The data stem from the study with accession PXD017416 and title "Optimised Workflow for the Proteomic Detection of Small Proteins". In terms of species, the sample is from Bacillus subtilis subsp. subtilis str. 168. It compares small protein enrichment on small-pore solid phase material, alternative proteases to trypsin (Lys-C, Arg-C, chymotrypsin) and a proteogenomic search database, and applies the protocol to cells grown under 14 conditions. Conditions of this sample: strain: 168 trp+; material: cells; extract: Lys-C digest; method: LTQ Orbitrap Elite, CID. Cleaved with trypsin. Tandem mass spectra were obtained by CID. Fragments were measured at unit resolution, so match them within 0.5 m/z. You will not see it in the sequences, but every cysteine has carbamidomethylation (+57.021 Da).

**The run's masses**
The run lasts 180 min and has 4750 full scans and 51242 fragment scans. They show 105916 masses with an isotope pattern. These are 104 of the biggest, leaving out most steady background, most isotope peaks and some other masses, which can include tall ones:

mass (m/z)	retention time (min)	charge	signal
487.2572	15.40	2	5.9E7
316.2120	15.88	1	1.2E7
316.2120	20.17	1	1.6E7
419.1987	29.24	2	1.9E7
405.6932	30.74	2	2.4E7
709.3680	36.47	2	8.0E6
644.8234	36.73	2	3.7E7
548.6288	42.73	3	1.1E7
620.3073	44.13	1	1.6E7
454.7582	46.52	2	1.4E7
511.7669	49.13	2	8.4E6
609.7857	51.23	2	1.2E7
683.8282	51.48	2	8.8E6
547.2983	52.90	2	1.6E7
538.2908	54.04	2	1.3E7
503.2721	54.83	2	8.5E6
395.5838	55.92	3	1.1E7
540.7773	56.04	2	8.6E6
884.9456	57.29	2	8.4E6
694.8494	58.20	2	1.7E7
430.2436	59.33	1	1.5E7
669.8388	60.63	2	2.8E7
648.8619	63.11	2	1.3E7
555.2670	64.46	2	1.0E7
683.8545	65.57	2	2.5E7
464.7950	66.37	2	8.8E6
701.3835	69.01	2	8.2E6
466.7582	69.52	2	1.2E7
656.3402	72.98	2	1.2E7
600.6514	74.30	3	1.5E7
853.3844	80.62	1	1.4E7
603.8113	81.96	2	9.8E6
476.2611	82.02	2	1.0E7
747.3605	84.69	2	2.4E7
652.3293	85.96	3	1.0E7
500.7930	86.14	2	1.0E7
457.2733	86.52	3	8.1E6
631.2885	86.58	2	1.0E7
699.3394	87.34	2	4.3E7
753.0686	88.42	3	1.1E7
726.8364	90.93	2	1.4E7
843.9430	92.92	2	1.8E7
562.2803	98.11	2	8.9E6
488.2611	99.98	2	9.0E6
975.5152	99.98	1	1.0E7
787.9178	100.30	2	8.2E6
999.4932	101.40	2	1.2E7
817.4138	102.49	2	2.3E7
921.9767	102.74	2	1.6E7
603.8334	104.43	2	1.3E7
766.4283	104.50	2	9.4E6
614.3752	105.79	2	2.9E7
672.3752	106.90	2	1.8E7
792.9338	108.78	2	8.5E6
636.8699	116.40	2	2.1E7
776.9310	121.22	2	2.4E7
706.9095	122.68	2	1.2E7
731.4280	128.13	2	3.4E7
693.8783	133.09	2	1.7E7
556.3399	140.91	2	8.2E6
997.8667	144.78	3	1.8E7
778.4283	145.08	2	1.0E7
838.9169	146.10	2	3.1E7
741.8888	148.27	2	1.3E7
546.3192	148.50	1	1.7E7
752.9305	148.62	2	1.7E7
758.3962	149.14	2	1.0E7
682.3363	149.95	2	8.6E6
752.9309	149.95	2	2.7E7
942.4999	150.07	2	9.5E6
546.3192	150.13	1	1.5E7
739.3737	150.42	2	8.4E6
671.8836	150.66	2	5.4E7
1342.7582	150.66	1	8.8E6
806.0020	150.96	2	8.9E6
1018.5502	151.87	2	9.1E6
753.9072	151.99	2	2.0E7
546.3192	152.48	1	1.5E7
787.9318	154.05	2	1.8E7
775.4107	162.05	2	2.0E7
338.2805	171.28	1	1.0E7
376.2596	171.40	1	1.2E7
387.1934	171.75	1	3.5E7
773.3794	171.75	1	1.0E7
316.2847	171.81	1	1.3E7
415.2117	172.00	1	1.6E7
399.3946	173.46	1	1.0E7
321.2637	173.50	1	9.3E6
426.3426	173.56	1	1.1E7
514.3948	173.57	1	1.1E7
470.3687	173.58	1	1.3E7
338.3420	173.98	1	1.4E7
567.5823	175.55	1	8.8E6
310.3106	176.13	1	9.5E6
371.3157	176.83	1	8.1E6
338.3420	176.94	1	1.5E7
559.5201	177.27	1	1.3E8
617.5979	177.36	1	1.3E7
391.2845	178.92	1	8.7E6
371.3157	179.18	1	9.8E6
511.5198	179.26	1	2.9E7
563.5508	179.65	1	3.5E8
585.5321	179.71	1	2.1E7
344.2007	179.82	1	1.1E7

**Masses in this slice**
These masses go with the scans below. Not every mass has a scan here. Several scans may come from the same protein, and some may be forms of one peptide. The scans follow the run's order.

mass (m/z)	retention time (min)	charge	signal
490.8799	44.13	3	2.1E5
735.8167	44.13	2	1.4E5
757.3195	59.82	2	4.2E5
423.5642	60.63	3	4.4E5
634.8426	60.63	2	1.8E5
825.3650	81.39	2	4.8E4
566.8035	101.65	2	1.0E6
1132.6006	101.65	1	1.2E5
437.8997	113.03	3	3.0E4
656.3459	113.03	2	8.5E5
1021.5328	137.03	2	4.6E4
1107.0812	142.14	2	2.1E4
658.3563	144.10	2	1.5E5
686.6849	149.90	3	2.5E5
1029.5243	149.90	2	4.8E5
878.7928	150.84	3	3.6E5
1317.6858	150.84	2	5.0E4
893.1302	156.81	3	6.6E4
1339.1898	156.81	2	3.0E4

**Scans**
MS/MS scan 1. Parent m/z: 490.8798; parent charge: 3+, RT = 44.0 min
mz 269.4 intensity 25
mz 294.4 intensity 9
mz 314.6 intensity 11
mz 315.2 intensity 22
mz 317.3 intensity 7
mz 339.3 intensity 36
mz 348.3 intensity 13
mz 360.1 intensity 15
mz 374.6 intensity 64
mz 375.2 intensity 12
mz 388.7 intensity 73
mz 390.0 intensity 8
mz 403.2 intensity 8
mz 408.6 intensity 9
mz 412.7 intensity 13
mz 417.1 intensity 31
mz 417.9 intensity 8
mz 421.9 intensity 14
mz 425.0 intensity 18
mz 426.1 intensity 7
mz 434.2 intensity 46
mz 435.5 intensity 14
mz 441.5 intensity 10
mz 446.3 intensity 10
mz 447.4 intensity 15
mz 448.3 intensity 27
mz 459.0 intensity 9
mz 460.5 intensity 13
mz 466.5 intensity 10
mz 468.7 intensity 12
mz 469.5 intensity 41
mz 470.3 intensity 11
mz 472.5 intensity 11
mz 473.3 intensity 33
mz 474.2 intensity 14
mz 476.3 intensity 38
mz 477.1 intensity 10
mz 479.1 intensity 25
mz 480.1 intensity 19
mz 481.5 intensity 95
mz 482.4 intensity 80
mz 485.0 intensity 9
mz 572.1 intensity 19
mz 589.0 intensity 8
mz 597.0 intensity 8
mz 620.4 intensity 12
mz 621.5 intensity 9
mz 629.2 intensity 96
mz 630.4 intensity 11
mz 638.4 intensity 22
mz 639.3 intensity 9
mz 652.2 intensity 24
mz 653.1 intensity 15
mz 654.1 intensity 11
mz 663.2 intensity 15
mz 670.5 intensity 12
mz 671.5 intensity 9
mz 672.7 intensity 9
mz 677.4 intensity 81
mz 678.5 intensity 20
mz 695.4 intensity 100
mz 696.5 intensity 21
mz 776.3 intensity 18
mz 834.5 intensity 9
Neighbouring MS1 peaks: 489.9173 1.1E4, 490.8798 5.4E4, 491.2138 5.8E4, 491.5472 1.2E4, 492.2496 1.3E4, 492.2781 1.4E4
What each peak is: y6 at 638.4, y7 +G at 695.4, y7(2+) at 348.3, y8(2+) +F at 421.9, b4 at 572.1, b5 +G at 629.2, b6 +F at 776.3, b6(2+) at 388.7, b7(2+) +G at 417.1, b5(2+) or y3-18 at 315.2, p-18(3+) at 485.0, b5 iso1 at 630.4, y6 iso1 at 639.3, y7 iso1 at 696.5
Interpretation: HNCCGFGGTFSVK, 99%

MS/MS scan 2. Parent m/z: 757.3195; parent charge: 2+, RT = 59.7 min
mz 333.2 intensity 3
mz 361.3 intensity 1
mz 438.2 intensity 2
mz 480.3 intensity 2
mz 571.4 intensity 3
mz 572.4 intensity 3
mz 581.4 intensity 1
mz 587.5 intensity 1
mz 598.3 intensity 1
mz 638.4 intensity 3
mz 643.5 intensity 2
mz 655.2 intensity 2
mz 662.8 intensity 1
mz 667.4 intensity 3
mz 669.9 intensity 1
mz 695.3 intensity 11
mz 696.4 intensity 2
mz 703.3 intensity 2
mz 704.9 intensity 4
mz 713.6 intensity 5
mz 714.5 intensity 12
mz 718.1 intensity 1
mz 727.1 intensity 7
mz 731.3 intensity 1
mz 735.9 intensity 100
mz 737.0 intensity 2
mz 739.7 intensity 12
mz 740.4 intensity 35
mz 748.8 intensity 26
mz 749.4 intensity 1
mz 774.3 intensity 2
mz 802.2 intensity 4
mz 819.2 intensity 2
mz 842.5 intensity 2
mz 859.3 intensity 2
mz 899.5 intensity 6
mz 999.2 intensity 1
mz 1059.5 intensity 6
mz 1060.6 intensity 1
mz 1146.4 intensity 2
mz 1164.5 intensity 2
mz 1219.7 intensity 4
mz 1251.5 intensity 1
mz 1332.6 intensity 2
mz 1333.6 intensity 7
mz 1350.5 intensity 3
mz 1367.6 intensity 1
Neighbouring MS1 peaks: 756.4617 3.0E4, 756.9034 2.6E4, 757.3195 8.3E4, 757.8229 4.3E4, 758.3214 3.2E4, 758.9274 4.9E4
Against scan 1, this peptide measures about 43.01 Da heavier. Shared peaks include that scan's y6 and y7. Moved by the same mass: scan 1's b6 to 819.2.
What each peak is: y3 +SVK at 333.2, y4 +F at 480.3, y6 +GT at 638.4, y7 +G at 695.3, y8 +F at 842.5, y9 +G at 899.5, y10 +C at 1059.5, y11 +C at 1219.7, y12 +N at 1333.6, y12(2+) at 667.4, b6 at 819.2, b12 at 1367.6, b3-17 at 438.2, b5-17 at 655.2, b6-17 at 802.2, b12-17 at 1350.5, y7 iso1 at 696.4, y10 iso1 at 1060.6
Interpretation: [+43.0058]-HNCCGFGGTFSVK, 90%

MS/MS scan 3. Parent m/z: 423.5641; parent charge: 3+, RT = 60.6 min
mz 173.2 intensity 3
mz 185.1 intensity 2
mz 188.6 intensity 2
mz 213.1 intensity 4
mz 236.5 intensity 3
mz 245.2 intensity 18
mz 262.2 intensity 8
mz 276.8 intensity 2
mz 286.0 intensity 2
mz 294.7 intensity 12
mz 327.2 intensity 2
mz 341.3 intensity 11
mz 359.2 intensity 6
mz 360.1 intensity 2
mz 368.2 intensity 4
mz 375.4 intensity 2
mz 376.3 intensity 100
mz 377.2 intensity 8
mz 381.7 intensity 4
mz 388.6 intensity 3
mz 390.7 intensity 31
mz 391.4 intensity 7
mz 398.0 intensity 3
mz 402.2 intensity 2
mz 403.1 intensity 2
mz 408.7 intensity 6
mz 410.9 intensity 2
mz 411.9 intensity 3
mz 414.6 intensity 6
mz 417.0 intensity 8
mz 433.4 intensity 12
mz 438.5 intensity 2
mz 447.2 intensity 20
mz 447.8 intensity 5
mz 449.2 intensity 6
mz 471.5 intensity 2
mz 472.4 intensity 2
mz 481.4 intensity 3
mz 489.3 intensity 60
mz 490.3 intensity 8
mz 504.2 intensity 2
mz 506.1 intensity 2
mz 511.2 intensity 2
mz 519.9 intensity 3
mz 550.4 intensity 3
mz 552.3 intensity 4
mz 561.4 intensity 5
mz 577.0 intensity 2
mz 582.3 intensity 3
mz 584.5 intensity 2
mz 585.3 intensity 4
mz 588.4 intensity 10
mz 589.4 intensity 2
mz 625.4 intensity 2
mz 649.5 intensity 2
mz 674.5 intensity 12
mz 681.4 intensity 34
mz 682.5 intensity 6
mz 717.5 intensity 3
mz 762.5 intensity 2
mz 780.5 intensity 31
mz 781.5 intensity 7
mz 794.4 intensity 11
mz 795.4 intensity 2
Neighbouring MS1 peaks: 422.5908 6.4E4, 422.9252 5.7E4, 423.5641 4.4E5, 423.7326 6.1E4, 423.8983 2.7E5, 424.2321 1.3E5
What each peak is: y2 +SR at 262.2, y3 +N at 376.3, y4 +L at 489.3, y5 +V at 588.4, y5(2+) at 294.7, y6 +E at 717.5, y9(2+) +HIA at 519.9, y10(2+) +M at 585.3, b3 +VMH at 368.2, b4 +I at 481.4, b5 +A at 552.3, b5(2+) at 276.8, b6 +E at 681.4, b6(2+) at 341.3, b7 +V at 780.5, b8(2+) +L at 447.2, b7-18 at 762.5, y2-17 or y4(2+) at 245.2, b7(2+) or y10(3+) at 390.7, y3 iso1 at 377.2, y4 iso1 at 490.3, y5 iso1 at 589.4, b6 iso1 at 682.5, b7 iso1 at 781.5
Interpretation: VMHIAEVLNSR, 99%

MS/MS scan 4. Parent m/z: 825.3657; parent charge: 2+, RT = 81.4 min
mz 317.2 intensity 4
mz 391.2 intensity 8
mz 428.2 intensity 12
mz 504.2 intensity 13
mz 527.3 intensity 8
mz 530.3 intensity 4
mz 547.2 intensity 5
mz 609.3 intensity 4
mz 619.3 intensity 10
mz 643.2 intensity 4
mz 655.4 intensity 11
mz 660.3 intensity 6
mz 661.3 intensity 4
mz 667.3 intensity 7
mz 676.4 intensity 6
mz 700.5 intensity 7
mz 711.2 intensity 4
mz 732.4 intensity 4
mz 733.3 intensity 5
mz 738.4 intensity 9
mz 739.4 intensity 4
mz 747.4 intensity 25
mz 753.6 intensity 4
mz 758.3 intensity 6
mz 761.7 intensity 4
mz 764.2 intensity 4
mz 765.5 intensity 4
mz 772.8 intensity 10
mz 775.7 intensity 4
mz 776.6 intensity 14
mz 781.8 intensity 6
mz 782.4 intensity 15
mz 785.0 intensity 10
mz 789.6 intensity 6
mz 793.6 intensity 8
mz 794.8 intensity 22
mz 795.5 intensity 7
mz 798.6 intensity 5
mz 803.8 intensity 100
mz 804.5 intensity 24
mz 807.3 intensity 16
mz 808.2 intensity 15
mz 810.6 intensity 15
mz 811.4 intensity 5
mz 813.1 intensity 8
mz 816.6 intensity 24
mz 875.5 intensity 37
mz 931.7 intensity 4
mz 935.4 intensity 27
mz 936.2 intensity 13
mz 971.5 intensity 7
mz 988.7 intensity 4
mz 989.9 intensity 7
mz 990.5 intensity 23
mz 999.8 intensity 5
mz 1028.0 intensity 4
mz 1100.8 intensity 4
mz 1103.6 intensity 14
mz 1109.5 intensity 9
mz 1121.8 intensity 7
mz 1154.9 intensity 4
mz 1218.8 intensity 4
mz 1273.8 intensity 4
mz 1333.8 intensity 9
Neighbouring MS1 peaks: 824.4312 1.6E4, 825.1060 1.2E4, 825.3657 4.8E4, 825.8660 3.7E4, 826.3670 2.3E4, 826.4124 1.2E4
What each peak is: y4 at 428.2, y5 +V at 527.3, y6 +Q at 655.4, y8 +GY at 875.5, y9 +D at 990.5, y10 +L at 1103.6, y11 +D at 1218.8, y12 +D at 1333.8, y12(2+) at 667.3, b2 +[+43.0058]-LC at 317.2, b4 +DD at 547.2, b5 +L at 660.3, y13-18(2+) at 738.4, b6-17 at 758.3, a6 or y13(2+) at 747.4, p-18(2+) at 816.6
Interpretation: [+43.0058]-LCDDLDGYQVSGHK, 80%

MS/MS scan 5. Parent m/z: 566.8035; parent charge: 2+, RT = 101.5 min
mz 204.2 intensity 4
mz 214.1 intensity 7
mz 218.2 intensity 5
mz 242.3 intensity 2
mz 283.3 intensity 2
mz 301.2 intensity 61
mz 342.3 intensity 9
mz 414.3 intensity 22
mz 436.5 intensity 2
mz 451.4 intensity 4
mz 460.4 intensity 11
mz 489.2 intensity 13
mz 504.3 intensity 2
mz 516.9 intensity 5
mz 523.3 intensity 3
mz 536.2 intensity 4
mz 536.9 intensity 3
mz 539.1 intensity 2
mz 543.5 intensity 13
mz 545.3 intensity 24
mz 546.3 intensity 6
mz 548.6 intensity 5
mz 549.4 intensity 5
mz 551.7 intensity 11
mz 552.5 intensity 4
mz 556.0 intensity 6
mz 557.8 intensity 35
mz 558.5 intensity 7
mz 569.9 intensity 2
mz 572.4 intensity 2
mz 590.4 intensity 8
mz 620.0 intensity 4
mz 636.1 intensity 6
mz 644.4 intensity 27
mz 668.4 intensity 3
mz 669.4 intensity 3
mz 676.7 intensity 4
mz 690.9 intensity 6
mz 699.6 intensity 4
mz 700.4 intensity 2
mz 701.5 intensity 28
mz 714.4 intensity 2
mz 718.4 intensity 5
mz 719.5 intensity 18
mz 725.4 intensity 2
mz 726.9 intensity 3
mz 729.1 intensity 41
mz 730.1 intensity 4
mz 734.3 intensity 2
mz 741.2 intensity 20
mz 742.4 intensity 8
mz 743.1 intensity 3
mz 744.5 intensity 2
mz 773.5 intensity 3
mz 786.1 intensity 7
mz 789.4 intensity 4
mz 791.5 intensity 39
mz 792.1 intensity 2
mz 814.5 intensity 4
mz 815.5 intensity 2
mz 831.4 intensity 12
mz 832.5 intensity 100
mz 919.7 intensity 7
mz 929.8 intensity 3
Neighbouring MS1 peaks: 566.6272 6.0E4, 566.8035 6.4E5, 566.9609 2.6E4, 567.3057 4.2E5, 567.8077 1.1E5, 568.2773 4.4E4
What each peak is: y2 +GK at 204.2, y3 +P at 301.2, y4 +L at 414.3, y5 +E at 543.5, y6 +T at 644.4, y7 +F at 791.5, y8 +Q at 919.7, y8(2+) at 460.4, y9(2+) +L at 516.9, b2 +[+43.0058]-GL at 214.1, b3 +Q at 342.3, b4 +F at 489.2, b5 +T at 590.4, b6 +E at 719.5, b7 +L at 832.5, y7-18 at 773.5, b5-18 at 572.4, b6-18 at 701.5, b7-18 at 814.5, p-18(2+) at 557.8
Interpretation: [+43.0058]-GLQFTELPGK, 85%

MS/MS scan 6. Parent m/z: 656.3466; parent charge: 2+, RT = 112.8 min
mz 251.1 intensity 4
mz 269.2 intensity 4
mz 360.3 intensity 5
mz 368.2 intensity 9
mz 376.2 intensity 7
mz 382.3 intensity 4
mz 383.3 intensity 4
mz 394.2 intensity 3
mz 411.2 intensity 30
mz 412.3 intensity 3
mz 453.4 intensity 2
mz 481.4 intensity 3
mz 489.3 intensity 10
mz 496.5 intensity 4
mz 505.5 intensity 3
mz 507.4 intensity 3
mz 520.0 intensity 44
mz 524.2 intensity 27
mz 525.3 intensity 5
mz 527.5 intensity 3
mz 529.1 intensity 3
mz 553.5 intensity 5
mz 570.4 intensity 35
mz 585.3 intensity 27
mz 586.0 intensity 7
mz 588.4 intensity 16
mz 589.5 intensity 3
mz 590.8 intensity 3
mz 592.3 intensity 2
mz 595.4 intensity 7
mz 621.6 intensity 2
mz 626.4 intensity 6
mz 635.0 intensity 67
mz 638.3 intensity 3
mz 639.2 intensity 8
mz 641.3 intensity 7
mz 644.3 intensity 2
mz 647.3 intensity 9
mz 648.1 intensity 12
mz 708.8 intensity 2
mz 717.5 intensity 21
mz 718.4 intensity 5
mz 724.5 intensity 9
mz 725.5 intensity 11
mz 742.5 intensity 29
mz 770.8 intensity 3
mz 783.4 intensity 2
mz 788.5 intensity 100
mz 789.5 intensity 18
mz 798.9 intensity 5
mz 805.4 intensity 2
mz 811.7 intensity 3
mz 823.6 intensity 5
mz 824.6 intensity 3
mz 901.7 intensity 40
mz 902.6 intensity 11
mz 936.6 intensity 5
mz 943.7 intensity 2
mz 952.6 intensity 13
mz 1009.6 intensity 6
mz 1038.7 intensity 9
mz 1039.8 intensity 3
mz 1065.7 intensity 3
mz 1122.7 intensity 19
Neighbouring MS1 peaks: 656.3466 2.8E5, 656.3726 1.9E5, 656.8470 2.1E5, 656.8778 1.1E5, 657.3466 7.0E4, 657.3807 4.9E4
Relative to scan 3, this peptide measures about 43.01 Da heavier. Recurring here: that scan's y3, y4, y5, y6, y9(2+) and y10(2+). Moved by the same mass: that scan's b3 to 411.2, b4 to 524.2, b5 to 595.4, b6 to 724.5, b7 to 823.6.
What each peak is: y3 +NSR at 376.2, y4 +L at 489.3, y5 +V at 588.4, y6 +E at 717.5, y7 +A at 788.5, y8 +I at 901.7, y9 +H at 1038.7, y9(2+) at 520.0, y10(2+) +M at 585.3, b3 +[+43.0058]-VMH at 411.2, b4 +I at 524.2, b5 +A at 595.4, b6 +E at 724.5, b7 +V at 823.6, b8 +L at 936.6, b7-18 at 805.4, a3 at 383.3, p-18(2+) at 647.3, b3 iso1 at 412.3, b4 iso1 at 525.3, y5 iso1 at 589.5, y6 iso1 at 718.4, y7 iso1 at 789.5, b7 iso1 at 824.6, y8 iso1 at 902.6, y9 iso1 at 1039.8
Interpretation: [+43.0058]-VMHIAEVLNSR, 85%

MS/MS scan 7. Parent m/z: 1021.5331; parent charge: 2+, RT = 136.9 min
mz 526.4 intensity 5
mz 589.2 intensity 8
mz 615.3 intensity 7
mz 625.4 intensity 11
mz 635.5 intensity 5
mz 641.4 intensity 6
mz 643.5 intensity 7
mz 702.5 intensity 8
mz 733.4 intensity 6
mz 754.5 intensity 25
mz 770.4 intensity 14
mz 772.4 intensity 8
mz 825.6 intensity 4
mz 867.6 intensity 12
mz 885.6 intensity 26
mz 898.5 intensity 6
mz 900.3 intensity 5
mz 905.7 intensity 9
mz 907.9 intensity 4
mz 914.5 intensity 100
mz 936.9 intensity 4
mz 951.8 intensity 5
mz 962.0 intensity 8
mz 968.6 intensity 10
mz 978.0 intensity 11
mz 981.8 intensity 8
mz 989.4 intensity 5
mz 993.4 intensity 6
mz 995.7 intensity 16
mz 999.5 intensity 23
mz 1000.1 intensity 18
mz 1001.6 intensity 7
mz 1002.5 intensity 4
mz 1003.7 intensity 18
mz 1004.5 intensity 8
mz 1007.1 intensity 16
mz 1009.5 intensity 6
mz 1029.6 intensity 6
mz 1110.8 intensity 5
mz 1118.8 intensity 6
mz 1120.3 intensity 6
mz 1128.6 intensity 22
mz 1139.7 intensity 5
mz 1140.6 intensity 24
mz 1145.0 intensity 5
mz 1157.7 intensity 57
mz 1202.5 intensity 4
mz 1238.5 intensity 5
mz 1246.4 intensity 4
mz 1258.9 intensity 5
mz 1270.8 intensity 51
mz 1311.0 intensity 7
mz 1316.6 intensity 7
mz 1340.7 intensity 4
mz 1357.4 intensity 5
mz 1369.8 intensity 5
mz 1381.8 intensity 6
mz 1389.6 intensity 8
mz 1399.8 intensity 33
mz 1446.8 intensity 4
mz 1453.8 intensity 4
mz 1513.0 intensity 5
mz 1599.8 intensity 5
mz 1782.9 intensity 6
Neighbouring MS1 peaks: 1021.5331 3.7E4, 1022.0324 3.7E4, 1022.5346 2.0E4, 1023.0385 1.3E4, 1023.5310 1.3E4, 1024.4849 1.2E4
What each peak is: y5 at 589.2, y6 +L at 702.5, y8 +PD at 914.5, y9 +D at 1029.6, y10 +Q at 1157.7, y11 +I at 1270.8, y12 +E at 1399.8, y13 +L at 1513.0, y14 +S at 1599.8, b6 at 643.5, b7 +E at 772.4, b8 +I at 885.6, b10 +QD at 1128.6, b12 +PD at 1340.7, b13 +L at 1453.8, b16 +AEE at 1782.9, y10-18 at 1139.7, y10-17 at 1140.6, y12-18 at 1381.8, y16-18(2+) at 905.7, b6-18 at 625.4, b7-18 at 754.5, b8-18 at 867.6, b9-18 at 995.7, b10-18 at 1110.8, a6 at 615.3
Interpretation: TILDSLEIQDPDLAEEIK, 99%

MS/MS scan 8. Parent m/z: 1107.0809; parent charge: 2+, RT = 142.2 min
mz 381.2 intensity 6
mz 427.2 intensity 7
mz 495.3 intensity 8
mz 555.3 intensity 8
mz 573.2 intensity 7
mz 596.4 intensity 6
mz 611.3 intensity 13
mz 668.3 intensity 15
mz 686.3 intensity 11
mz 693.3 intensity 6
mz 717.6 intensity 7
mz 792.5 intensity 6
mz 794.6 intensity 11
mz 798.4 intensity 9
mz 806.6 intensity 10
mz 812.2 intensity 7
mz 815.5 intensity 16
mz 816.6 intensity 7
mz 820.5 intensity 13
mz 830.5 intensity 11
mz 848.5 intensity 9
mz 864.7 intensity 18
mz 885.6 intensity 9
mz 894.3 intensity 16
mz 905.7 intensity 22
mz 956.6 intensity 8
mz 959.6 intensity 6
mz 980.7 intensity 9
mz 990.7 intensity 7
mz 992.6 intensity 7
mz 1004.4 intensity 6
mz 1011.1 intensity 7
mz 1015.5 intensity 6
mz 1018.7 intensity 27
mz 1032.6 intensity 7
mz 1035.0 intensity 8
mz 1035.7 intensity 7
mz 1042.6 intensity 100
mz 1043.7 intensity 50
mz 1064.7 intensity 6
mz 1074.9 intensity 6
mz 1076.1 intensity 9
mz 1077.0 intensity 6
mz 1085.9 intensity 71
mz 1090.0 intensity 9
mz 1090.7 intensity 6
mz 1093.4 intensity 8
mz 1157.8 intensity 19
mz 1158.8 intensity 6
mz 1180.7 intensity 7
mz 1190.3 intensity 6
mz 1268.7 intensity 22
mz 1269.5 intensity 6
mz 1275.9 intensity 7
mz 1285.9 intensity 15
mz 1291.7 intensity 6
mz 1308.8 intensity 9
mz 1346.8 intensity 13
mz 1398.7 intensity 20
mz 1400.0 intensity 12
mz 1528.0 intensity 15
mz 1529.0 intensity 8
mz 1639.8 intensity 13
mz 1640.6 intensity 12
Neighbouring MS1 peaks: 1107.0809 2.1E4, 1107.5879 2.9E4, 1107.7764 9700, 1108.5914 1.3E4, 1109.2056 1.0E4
What each peak is: y6 at 717.6, y7 +L at 830.5, y9 +PD at 1042.6, y10 +D at 1157.8, y11 +Q at 1285.9, y12 +I at 1398.7, y13 +E at 1528.0, y15(2+) +SL at 864.7, b5 at 573.2, b6 +L at 686.3, b7 +E at 815.5, b11 at 1268.7, b5-18 at 555.3, b6-18 at 668.3, b7 iso1 at 816.6, y9 iso1 at 1043.7, y10 iso1 at 1158.8, b11 iso1 at 1269.5, y13 iso1 at 1529.0
Interpretation: [+43.0058]-TILDSLEIQDPDLAEEIKK, 85%

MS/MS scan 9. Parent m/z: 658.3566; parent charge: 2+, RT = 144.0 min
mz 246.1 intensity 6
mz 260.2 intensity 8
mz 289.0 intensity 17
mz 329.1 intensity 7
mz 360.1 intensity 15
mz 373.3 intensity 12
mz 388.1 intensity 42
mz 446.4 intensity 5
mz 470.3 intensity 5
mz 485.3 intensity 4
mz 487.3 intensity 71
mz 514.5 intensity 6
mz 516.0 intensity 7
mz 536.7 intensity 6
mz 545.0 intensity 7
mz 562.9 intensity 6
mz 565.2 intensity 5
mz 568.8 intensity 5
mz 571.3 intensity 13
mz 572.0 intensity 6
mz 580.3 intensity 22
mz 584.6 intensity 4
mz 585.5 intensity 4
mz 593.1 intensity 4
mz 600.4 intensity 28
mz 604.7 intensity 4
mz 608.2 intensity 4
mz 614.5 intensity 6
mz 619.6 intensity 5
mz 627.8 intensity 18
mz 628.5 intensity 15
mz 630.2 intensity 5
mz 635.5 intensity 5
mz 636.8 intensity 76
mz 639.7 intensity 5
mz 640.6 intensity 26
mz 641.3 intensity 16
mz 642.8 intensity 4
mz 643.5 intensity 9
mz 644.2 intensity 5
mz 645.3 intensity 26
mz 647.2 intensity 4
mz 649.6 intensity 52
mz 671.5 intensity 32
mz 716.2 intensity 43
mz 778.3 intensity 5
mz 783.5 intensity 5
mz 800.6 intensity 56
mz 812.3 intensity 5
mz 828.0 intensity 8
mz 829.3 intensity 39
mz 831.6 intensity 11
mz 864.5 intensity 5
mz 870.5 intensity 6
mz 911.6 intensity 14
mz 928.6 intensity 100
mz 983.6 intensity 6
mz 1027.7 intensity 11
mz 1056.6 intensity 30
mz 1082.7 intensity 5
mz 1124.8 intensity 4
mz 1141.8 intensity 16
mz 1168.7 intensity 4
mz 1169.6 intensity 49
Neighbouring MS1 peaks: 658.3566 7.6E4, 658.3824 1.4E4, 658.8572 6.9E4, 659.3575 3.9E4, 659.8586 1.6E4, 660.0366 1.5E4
What each peak is: y2 +LK at 260.2, y3 +L at 373.3, y4 +N at 487.3, y5 +L at 600.4, y6 +A at 671.5, y7 +E at 800.6, y8 +Q at 928.6, y9 +V at 1027.7, y9(2+) at 514.5, y10 +N at 1141.8, y10(2+) at 571.3, b2 +[+43.0058]-MN at 289.0, b3 +V at 388.1, b5 +QE at 645.3, b6 +A at 716.2, b7 +L at 829.3, b9 +NL at 1056.6, b10 +L at 1169.6, y4-17 at 470.3, y7-17 at 783.5, y8-17 at 911.6, b7-17 at 812.3, a3 at 360.1, p-18(2+) at 649.6
Interpretation: [+43.0058]-MNVQEALNLLK, 90%

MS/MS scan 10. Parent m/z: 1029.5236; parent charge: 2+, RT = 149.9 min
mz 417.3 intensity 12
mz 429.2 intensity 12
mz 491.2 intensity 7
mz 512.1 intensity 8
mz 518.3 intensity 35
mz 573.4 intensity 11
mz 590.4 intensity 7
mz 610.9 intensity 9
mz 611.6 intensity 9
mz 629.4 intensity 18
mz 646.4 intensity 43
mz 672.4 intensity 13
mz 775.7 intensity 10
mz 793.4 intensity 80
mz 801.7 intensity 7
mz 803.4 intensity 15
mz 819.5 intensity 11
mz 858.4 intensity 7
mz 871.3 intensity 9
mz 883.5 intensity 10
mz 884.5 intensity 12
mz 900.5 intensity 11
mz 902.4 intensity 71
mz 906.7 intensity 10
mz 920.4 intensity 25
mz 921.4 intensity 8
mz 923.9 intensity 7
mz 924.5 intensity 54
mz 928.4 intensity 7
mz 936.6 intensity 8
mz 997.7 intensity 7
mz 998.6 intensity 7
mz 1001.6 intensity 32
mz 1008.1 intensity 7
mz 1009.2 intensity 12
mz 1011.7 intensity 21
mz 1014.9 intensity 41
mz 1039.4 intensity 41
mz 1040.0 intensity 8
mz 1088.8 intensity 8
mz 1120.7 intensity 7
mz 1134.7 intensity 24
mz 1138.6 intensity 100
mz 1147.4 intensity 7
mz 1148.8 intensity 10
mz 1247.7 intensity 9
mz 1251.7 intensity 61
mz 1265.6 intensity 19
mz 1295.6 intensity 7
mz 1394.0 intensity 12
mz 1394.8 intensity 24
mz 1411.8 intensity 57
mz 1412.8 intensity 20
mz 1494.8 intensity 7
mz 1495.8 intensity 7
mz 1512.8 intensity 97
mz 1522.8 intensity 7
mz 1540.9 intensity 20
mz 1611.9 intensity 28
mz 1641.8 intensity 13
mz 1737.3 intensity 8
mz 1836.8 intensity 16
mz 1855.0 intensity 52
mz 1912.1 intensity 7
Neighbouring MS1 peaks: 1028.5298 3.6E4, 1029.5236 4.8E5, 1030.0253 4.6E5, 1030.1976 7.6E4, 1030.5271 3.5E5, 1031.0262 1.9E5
What each peak is: y4 at 417.3, y5 +T at 518.3, y6 +Q at 646.4, y7 +F at 793.4, y8 +M at 924.5, y9 +D at 1039.4, y10 +V at 1138.6, y11 +L at 1251.7, y12 +C at 1411.8, y13 +T at 1512.8, y14 +V at 1611.9, y16(2+) +LF at 936.6, b8 at 920.4, b10 +VD at 1134.7, b11 +M at 1265.6, b13 +FQ at 1540.9, b14 +T at 1641.8, b16 +NV at 1855.0, b17 +G at 1912.1, y10-18 at 1120.7, y13-18 at 1494.8, y13-17 at 1495.8, b4-18 at 429.2, b8-18 at 902.4, b9-18 at 1001.6, b11-18 at 1247.7, b13-18 at 1522.8, b16-18 at 1836.8, b6-18 or y6-17 at 629.4, b12-18 or y12-17 at 1394.8, b8 iso1 at 921.4
Interpretation: VSLFVTCLVDMFQTNVGK, 99%

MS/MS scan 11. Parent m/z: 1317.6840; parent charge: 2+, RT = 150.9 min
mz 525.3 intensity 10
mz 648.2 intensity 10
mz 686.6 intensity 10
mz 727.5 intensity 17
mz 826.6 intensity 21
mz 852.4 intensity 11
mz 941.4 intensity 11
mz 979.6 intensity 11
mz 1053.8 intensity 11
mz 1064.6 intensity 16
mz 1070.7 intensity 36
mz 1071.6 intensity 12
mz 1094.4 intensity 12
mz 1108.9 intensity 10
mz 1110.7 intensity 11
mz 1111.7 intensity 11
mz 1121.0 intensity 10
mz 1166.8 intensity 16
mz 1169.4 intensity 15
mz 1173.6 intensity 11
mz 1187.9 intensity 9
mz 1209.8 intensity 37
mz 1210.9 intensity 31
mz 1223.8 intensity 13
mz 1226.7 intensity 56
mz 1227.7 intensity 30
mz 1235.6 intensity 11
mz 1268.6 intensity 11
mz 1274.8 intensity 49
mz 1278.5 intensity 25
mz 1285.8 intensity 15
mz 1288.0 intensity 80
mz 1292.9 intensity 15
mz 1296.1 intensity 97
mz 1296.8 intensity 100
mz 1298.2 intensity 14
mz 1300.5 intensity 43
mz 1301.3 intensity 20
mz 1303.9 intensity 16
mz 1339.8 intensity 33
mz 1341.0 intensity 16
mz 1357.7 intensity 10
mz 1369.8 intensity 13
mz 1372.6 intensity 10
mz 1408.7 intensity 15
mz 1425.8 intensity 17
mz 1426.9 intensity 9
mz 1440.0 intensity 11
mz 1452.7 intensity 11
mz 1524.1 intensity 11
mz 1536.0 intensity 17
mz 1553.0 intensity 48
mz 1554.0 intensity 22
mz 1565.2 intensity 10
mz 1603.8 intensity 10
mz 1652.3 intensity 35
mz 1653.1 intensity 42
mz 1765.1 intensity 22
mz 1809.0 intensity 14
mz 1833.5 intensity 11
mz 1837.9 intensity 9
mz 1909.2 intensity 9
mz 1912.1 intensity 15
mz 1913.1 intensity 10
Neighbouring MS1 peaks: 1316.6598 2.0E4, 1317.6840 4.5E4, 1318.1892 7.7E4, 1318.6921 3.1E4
What each peak is: y7 at 727.5, y8 +V at 826.6, y10 +ED at 1070.7, y12 +GV at 1226.7, y13 +L at 1339.8, y15 +NV at 1553.0, y17 +IV at 1765.1, y18 +F at 1912.1, b12 at 1408.7, b16 at 1809.0, b9-18 at 1064.6, y10 iso1 at 1071.6, y12 iso1 at 1227.7, y13 iso1 at 1341.0, y15 iso1 at 1554.0, y18 iso1 at 1913.1
Interpretation: TYELTDFIVNVLGVEDVGATLHTK, 99%

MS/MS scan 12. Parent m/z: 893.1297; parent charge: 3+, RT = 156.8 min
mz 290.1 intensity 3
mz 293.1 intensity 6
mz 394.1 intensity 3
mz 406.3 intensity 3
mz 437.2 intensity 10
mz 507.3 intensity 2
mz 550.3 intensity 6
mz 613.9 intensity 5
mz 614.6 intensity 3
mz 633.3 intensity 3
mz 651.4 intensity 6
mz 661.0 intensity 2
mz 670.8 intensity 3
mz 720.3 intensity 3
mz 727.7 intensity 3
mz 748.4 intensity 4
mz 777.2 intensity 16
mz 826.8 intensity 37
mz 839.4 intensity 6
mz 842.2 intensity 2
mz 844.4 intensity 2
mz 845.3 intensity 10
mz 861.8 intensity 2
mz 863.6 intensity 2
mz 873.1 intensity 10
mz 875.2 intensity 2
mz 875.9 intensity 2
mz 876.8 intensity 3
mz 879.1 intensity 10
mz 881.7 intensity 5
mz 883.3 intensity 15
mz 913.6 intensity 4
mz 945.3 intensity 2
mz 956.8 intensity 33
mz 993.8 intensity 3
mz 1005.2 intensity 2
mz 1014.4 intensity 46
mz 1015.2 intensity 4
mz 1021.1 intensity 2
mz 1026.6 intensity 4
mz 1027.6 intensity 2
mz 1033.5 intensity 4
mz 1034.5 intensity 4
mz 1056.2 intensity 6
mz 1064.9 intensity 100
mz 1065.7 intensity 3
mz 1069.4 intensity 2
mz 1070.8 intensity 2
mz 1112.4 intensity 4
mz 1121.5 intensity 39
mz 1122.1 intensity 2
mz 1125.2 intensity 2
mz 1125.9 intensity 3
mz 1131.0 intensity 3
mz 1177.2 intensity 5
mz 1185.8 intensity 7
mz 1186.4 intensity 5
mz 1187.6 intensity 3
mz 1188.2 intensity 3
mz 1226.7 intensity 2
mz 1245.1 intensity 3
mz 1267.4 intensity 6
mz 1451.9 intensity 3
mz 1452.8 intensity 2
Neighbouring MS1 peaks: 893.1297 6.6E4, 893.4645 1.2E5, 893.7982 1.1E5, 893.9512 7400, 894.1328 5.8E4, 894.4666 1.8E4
Relative to scan 11, the neutral mass is about 43.01 Da heavier. Shared peaks include scan 11's y10 and y12. Shifted by that mass: that scan's b12 to 1451.9.
What each peak is: y10 at 1070.8, y12 +GV at 1226.7, y12(2+) at 613.9, y14(2+) +VL at 720.3, y15(2+) +N at 777.2, y17(2+) +IV at 883.3, y18(2+) +F at 956.8, y19(2+) +D at 1014.4, y20(2+) +T at 1064.9, y21(2+) +L at 1121.5, y22(2+) +E at 1185.8, y23(2+) +Y at 1267.4, y23(3+) at 845.3, b3 +[+43.0058]-TYE at 437.2, b4 +L at 550.3, b5 +T at 651.4, b7 +DF at 913.6, b8 +I at 1026.6, b12 at 1451.9, b5-18 at 633.3, b6-18 at 748.4, y16(2+) or y8 at 826.8, b8 iso1 at 1027.6, b12 iso1 at 1452.8
Interpretation: [+43.0058]-TYELTDFIVNVLGVEDVGATLHTK, 90%

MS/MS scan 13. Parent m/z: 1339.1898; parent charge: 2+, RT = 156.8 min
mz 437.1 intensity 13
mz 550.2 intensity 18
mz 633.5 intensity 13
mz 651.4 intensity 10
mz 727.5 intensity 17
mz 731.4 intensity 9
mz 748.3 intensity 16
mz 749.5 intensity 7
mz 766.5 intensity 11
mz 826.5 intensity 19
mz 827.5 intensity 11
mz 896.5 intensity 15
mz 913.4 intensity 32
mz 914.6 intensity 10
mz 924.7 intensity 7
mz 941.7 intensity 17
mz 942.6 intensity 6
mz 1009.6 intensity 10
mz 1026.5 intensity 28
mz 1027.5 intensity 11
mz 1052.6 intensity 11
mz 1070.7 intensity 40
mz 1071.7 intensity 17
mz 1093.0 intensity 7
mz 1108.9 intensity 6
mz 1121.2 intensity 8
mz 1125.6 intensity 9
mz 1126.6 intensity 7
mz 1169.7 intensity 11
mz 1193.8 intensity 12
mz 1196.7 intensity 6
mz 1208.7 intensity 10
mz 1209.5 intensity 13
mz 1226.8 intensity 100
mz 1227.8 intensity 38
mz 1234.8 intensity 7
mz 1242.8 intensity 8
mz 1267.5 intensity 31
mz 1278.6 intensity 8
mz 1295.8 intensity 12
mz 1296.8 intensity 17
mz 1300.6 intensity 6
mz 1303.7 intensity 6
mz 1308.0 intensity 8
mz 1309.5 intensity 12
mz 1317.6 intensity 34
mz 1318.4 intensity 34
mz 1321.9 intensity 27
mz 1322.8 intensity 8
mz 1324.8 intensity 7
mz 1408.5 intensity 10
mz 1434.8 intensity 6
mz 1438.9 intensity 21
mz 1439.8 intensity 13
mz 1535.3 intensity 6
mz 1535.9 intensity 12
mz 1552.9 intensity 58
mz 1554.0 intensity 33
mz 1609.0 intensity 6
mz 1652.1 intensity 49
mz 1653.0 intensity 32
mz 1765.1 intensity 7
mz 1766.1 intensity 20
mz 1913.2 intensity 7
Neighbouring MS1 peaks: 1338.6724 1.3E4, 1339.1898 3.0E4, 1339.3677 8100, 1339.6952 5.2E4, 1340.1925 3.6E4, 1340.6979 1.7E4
Same neutral mass as scan 12, in a different charge state and at about the same time. Recurring here: that scan's b5, b7, b8, y10, y12, y21(2+) and y23(2+).
What each peak is: y7 at 727.5, y8 +V at 826.5, y9 +D at 941.7, y10 +E at 1070.7, y11 +V at 1169.7, y12 +G at 1226.8, y14 +VL at 1438.9, y15 +N at 1552.9, y16 +V at 1652.1, y17 +I at 1765.1, y21(2+) at 1121.2, y23(2+) +YE at 1267.5, b5 at 651.4, b6 +D at 766.5, b7 +F at 913.4, b8 +I at 1026.5, b9 +V at 1125.6, y9-17 at 924.7, y10-18 at 1052.6, y12-18 at 1208.7, y15-17 at 1535.9, b5-18 at 633.5, b6-18 at 748.3, b8-17 at 1009.6, b12-17 at 1434.8, y8 iso1 at 827.5, b7 iso1 at 914.6, y9 iso1 at 942.6, b8 iso1 at 1027.5, y10 iso1 at 1071.7, b9 iso1 at 1126.6, y12 iso1 at 1227.8, y14 iso1 at 1439.8, y15 iso1 at 1554.0, y16 iso1 at 1653.0
Interpretation: [+43.0058]-TYELTDFIVNVLGVEDVGATLHTK, 85%

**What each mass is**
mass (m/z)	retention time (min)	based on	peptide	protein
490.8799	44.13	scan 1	HNCCGFGGTFSVK	lutA
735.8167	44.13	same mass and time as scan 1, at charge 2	HNCCGFGGTFSVK	lutA
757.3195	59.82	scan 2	[+43.0058]-HNCCGFGGTFSVK	lutA
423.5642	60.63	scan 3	VMHIAEVLNSR	lutA
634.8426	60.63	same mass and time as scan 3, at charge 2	VMHIAEVLNSR	lutA
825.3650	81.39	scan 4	[+43.0058]-LCDDLDGYQVSGHK (uncertain)	zur, if the peptide is right
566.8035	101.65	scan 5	[+43.0058]-GLQFTELPGK	lutA
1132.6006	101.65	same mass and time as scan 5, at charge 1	[+43.0058]-GLQFTELPGK	lutA
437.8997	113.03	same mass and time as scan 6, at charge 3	[+43.0058]-VMHIAEVLNSR	lutA
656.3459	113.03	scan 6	[+43.0058]-VMHIAEVLNSR	lutA
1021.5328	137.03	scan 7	TILDSLEIQDPDLAEEIK	fliG
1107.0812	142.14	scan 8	[+43.0058]-TILDSLEIQDPDLAEEIKK	fliG
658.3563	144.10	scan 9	[+43.0058]-MNVQEALNLLK	zur
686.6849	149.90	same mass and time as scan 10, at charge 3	VSLFVTCLVDMFQTNVGK	lutA
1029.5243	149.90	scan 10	VSLFVTCLVDMFQTNVGK	lutA
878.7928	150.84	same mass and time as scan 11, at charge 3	TYELTDFIVNVLGVEDVGATLHTK	lutA
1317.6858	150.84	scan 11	TYELTDFIVNVLGVEDVGATLHTK	lutA
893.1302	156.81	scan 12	[+43.0058]-TYELTDFIVNVLGVEDVGATLHTK	lutA
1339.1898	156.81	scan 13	[+43.0058]-TYELTDFIVNVLGVEDVGATLHTK	lutA

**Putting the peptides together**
- Scans 1, 2, 3, 5, 6, 10, 11, 12 and 13: 5 peptides of Lactate utilization protein A (lutA, O07020). These scans cover residues 3-20, 107-130, 158-180 and 228-238 of its 238 residues.
- Scans 7 and 8: 2 peptides of Flagellar motor switch protein FliG (fliG, P23448). These scans cover residues 218-236 of its 338 residues.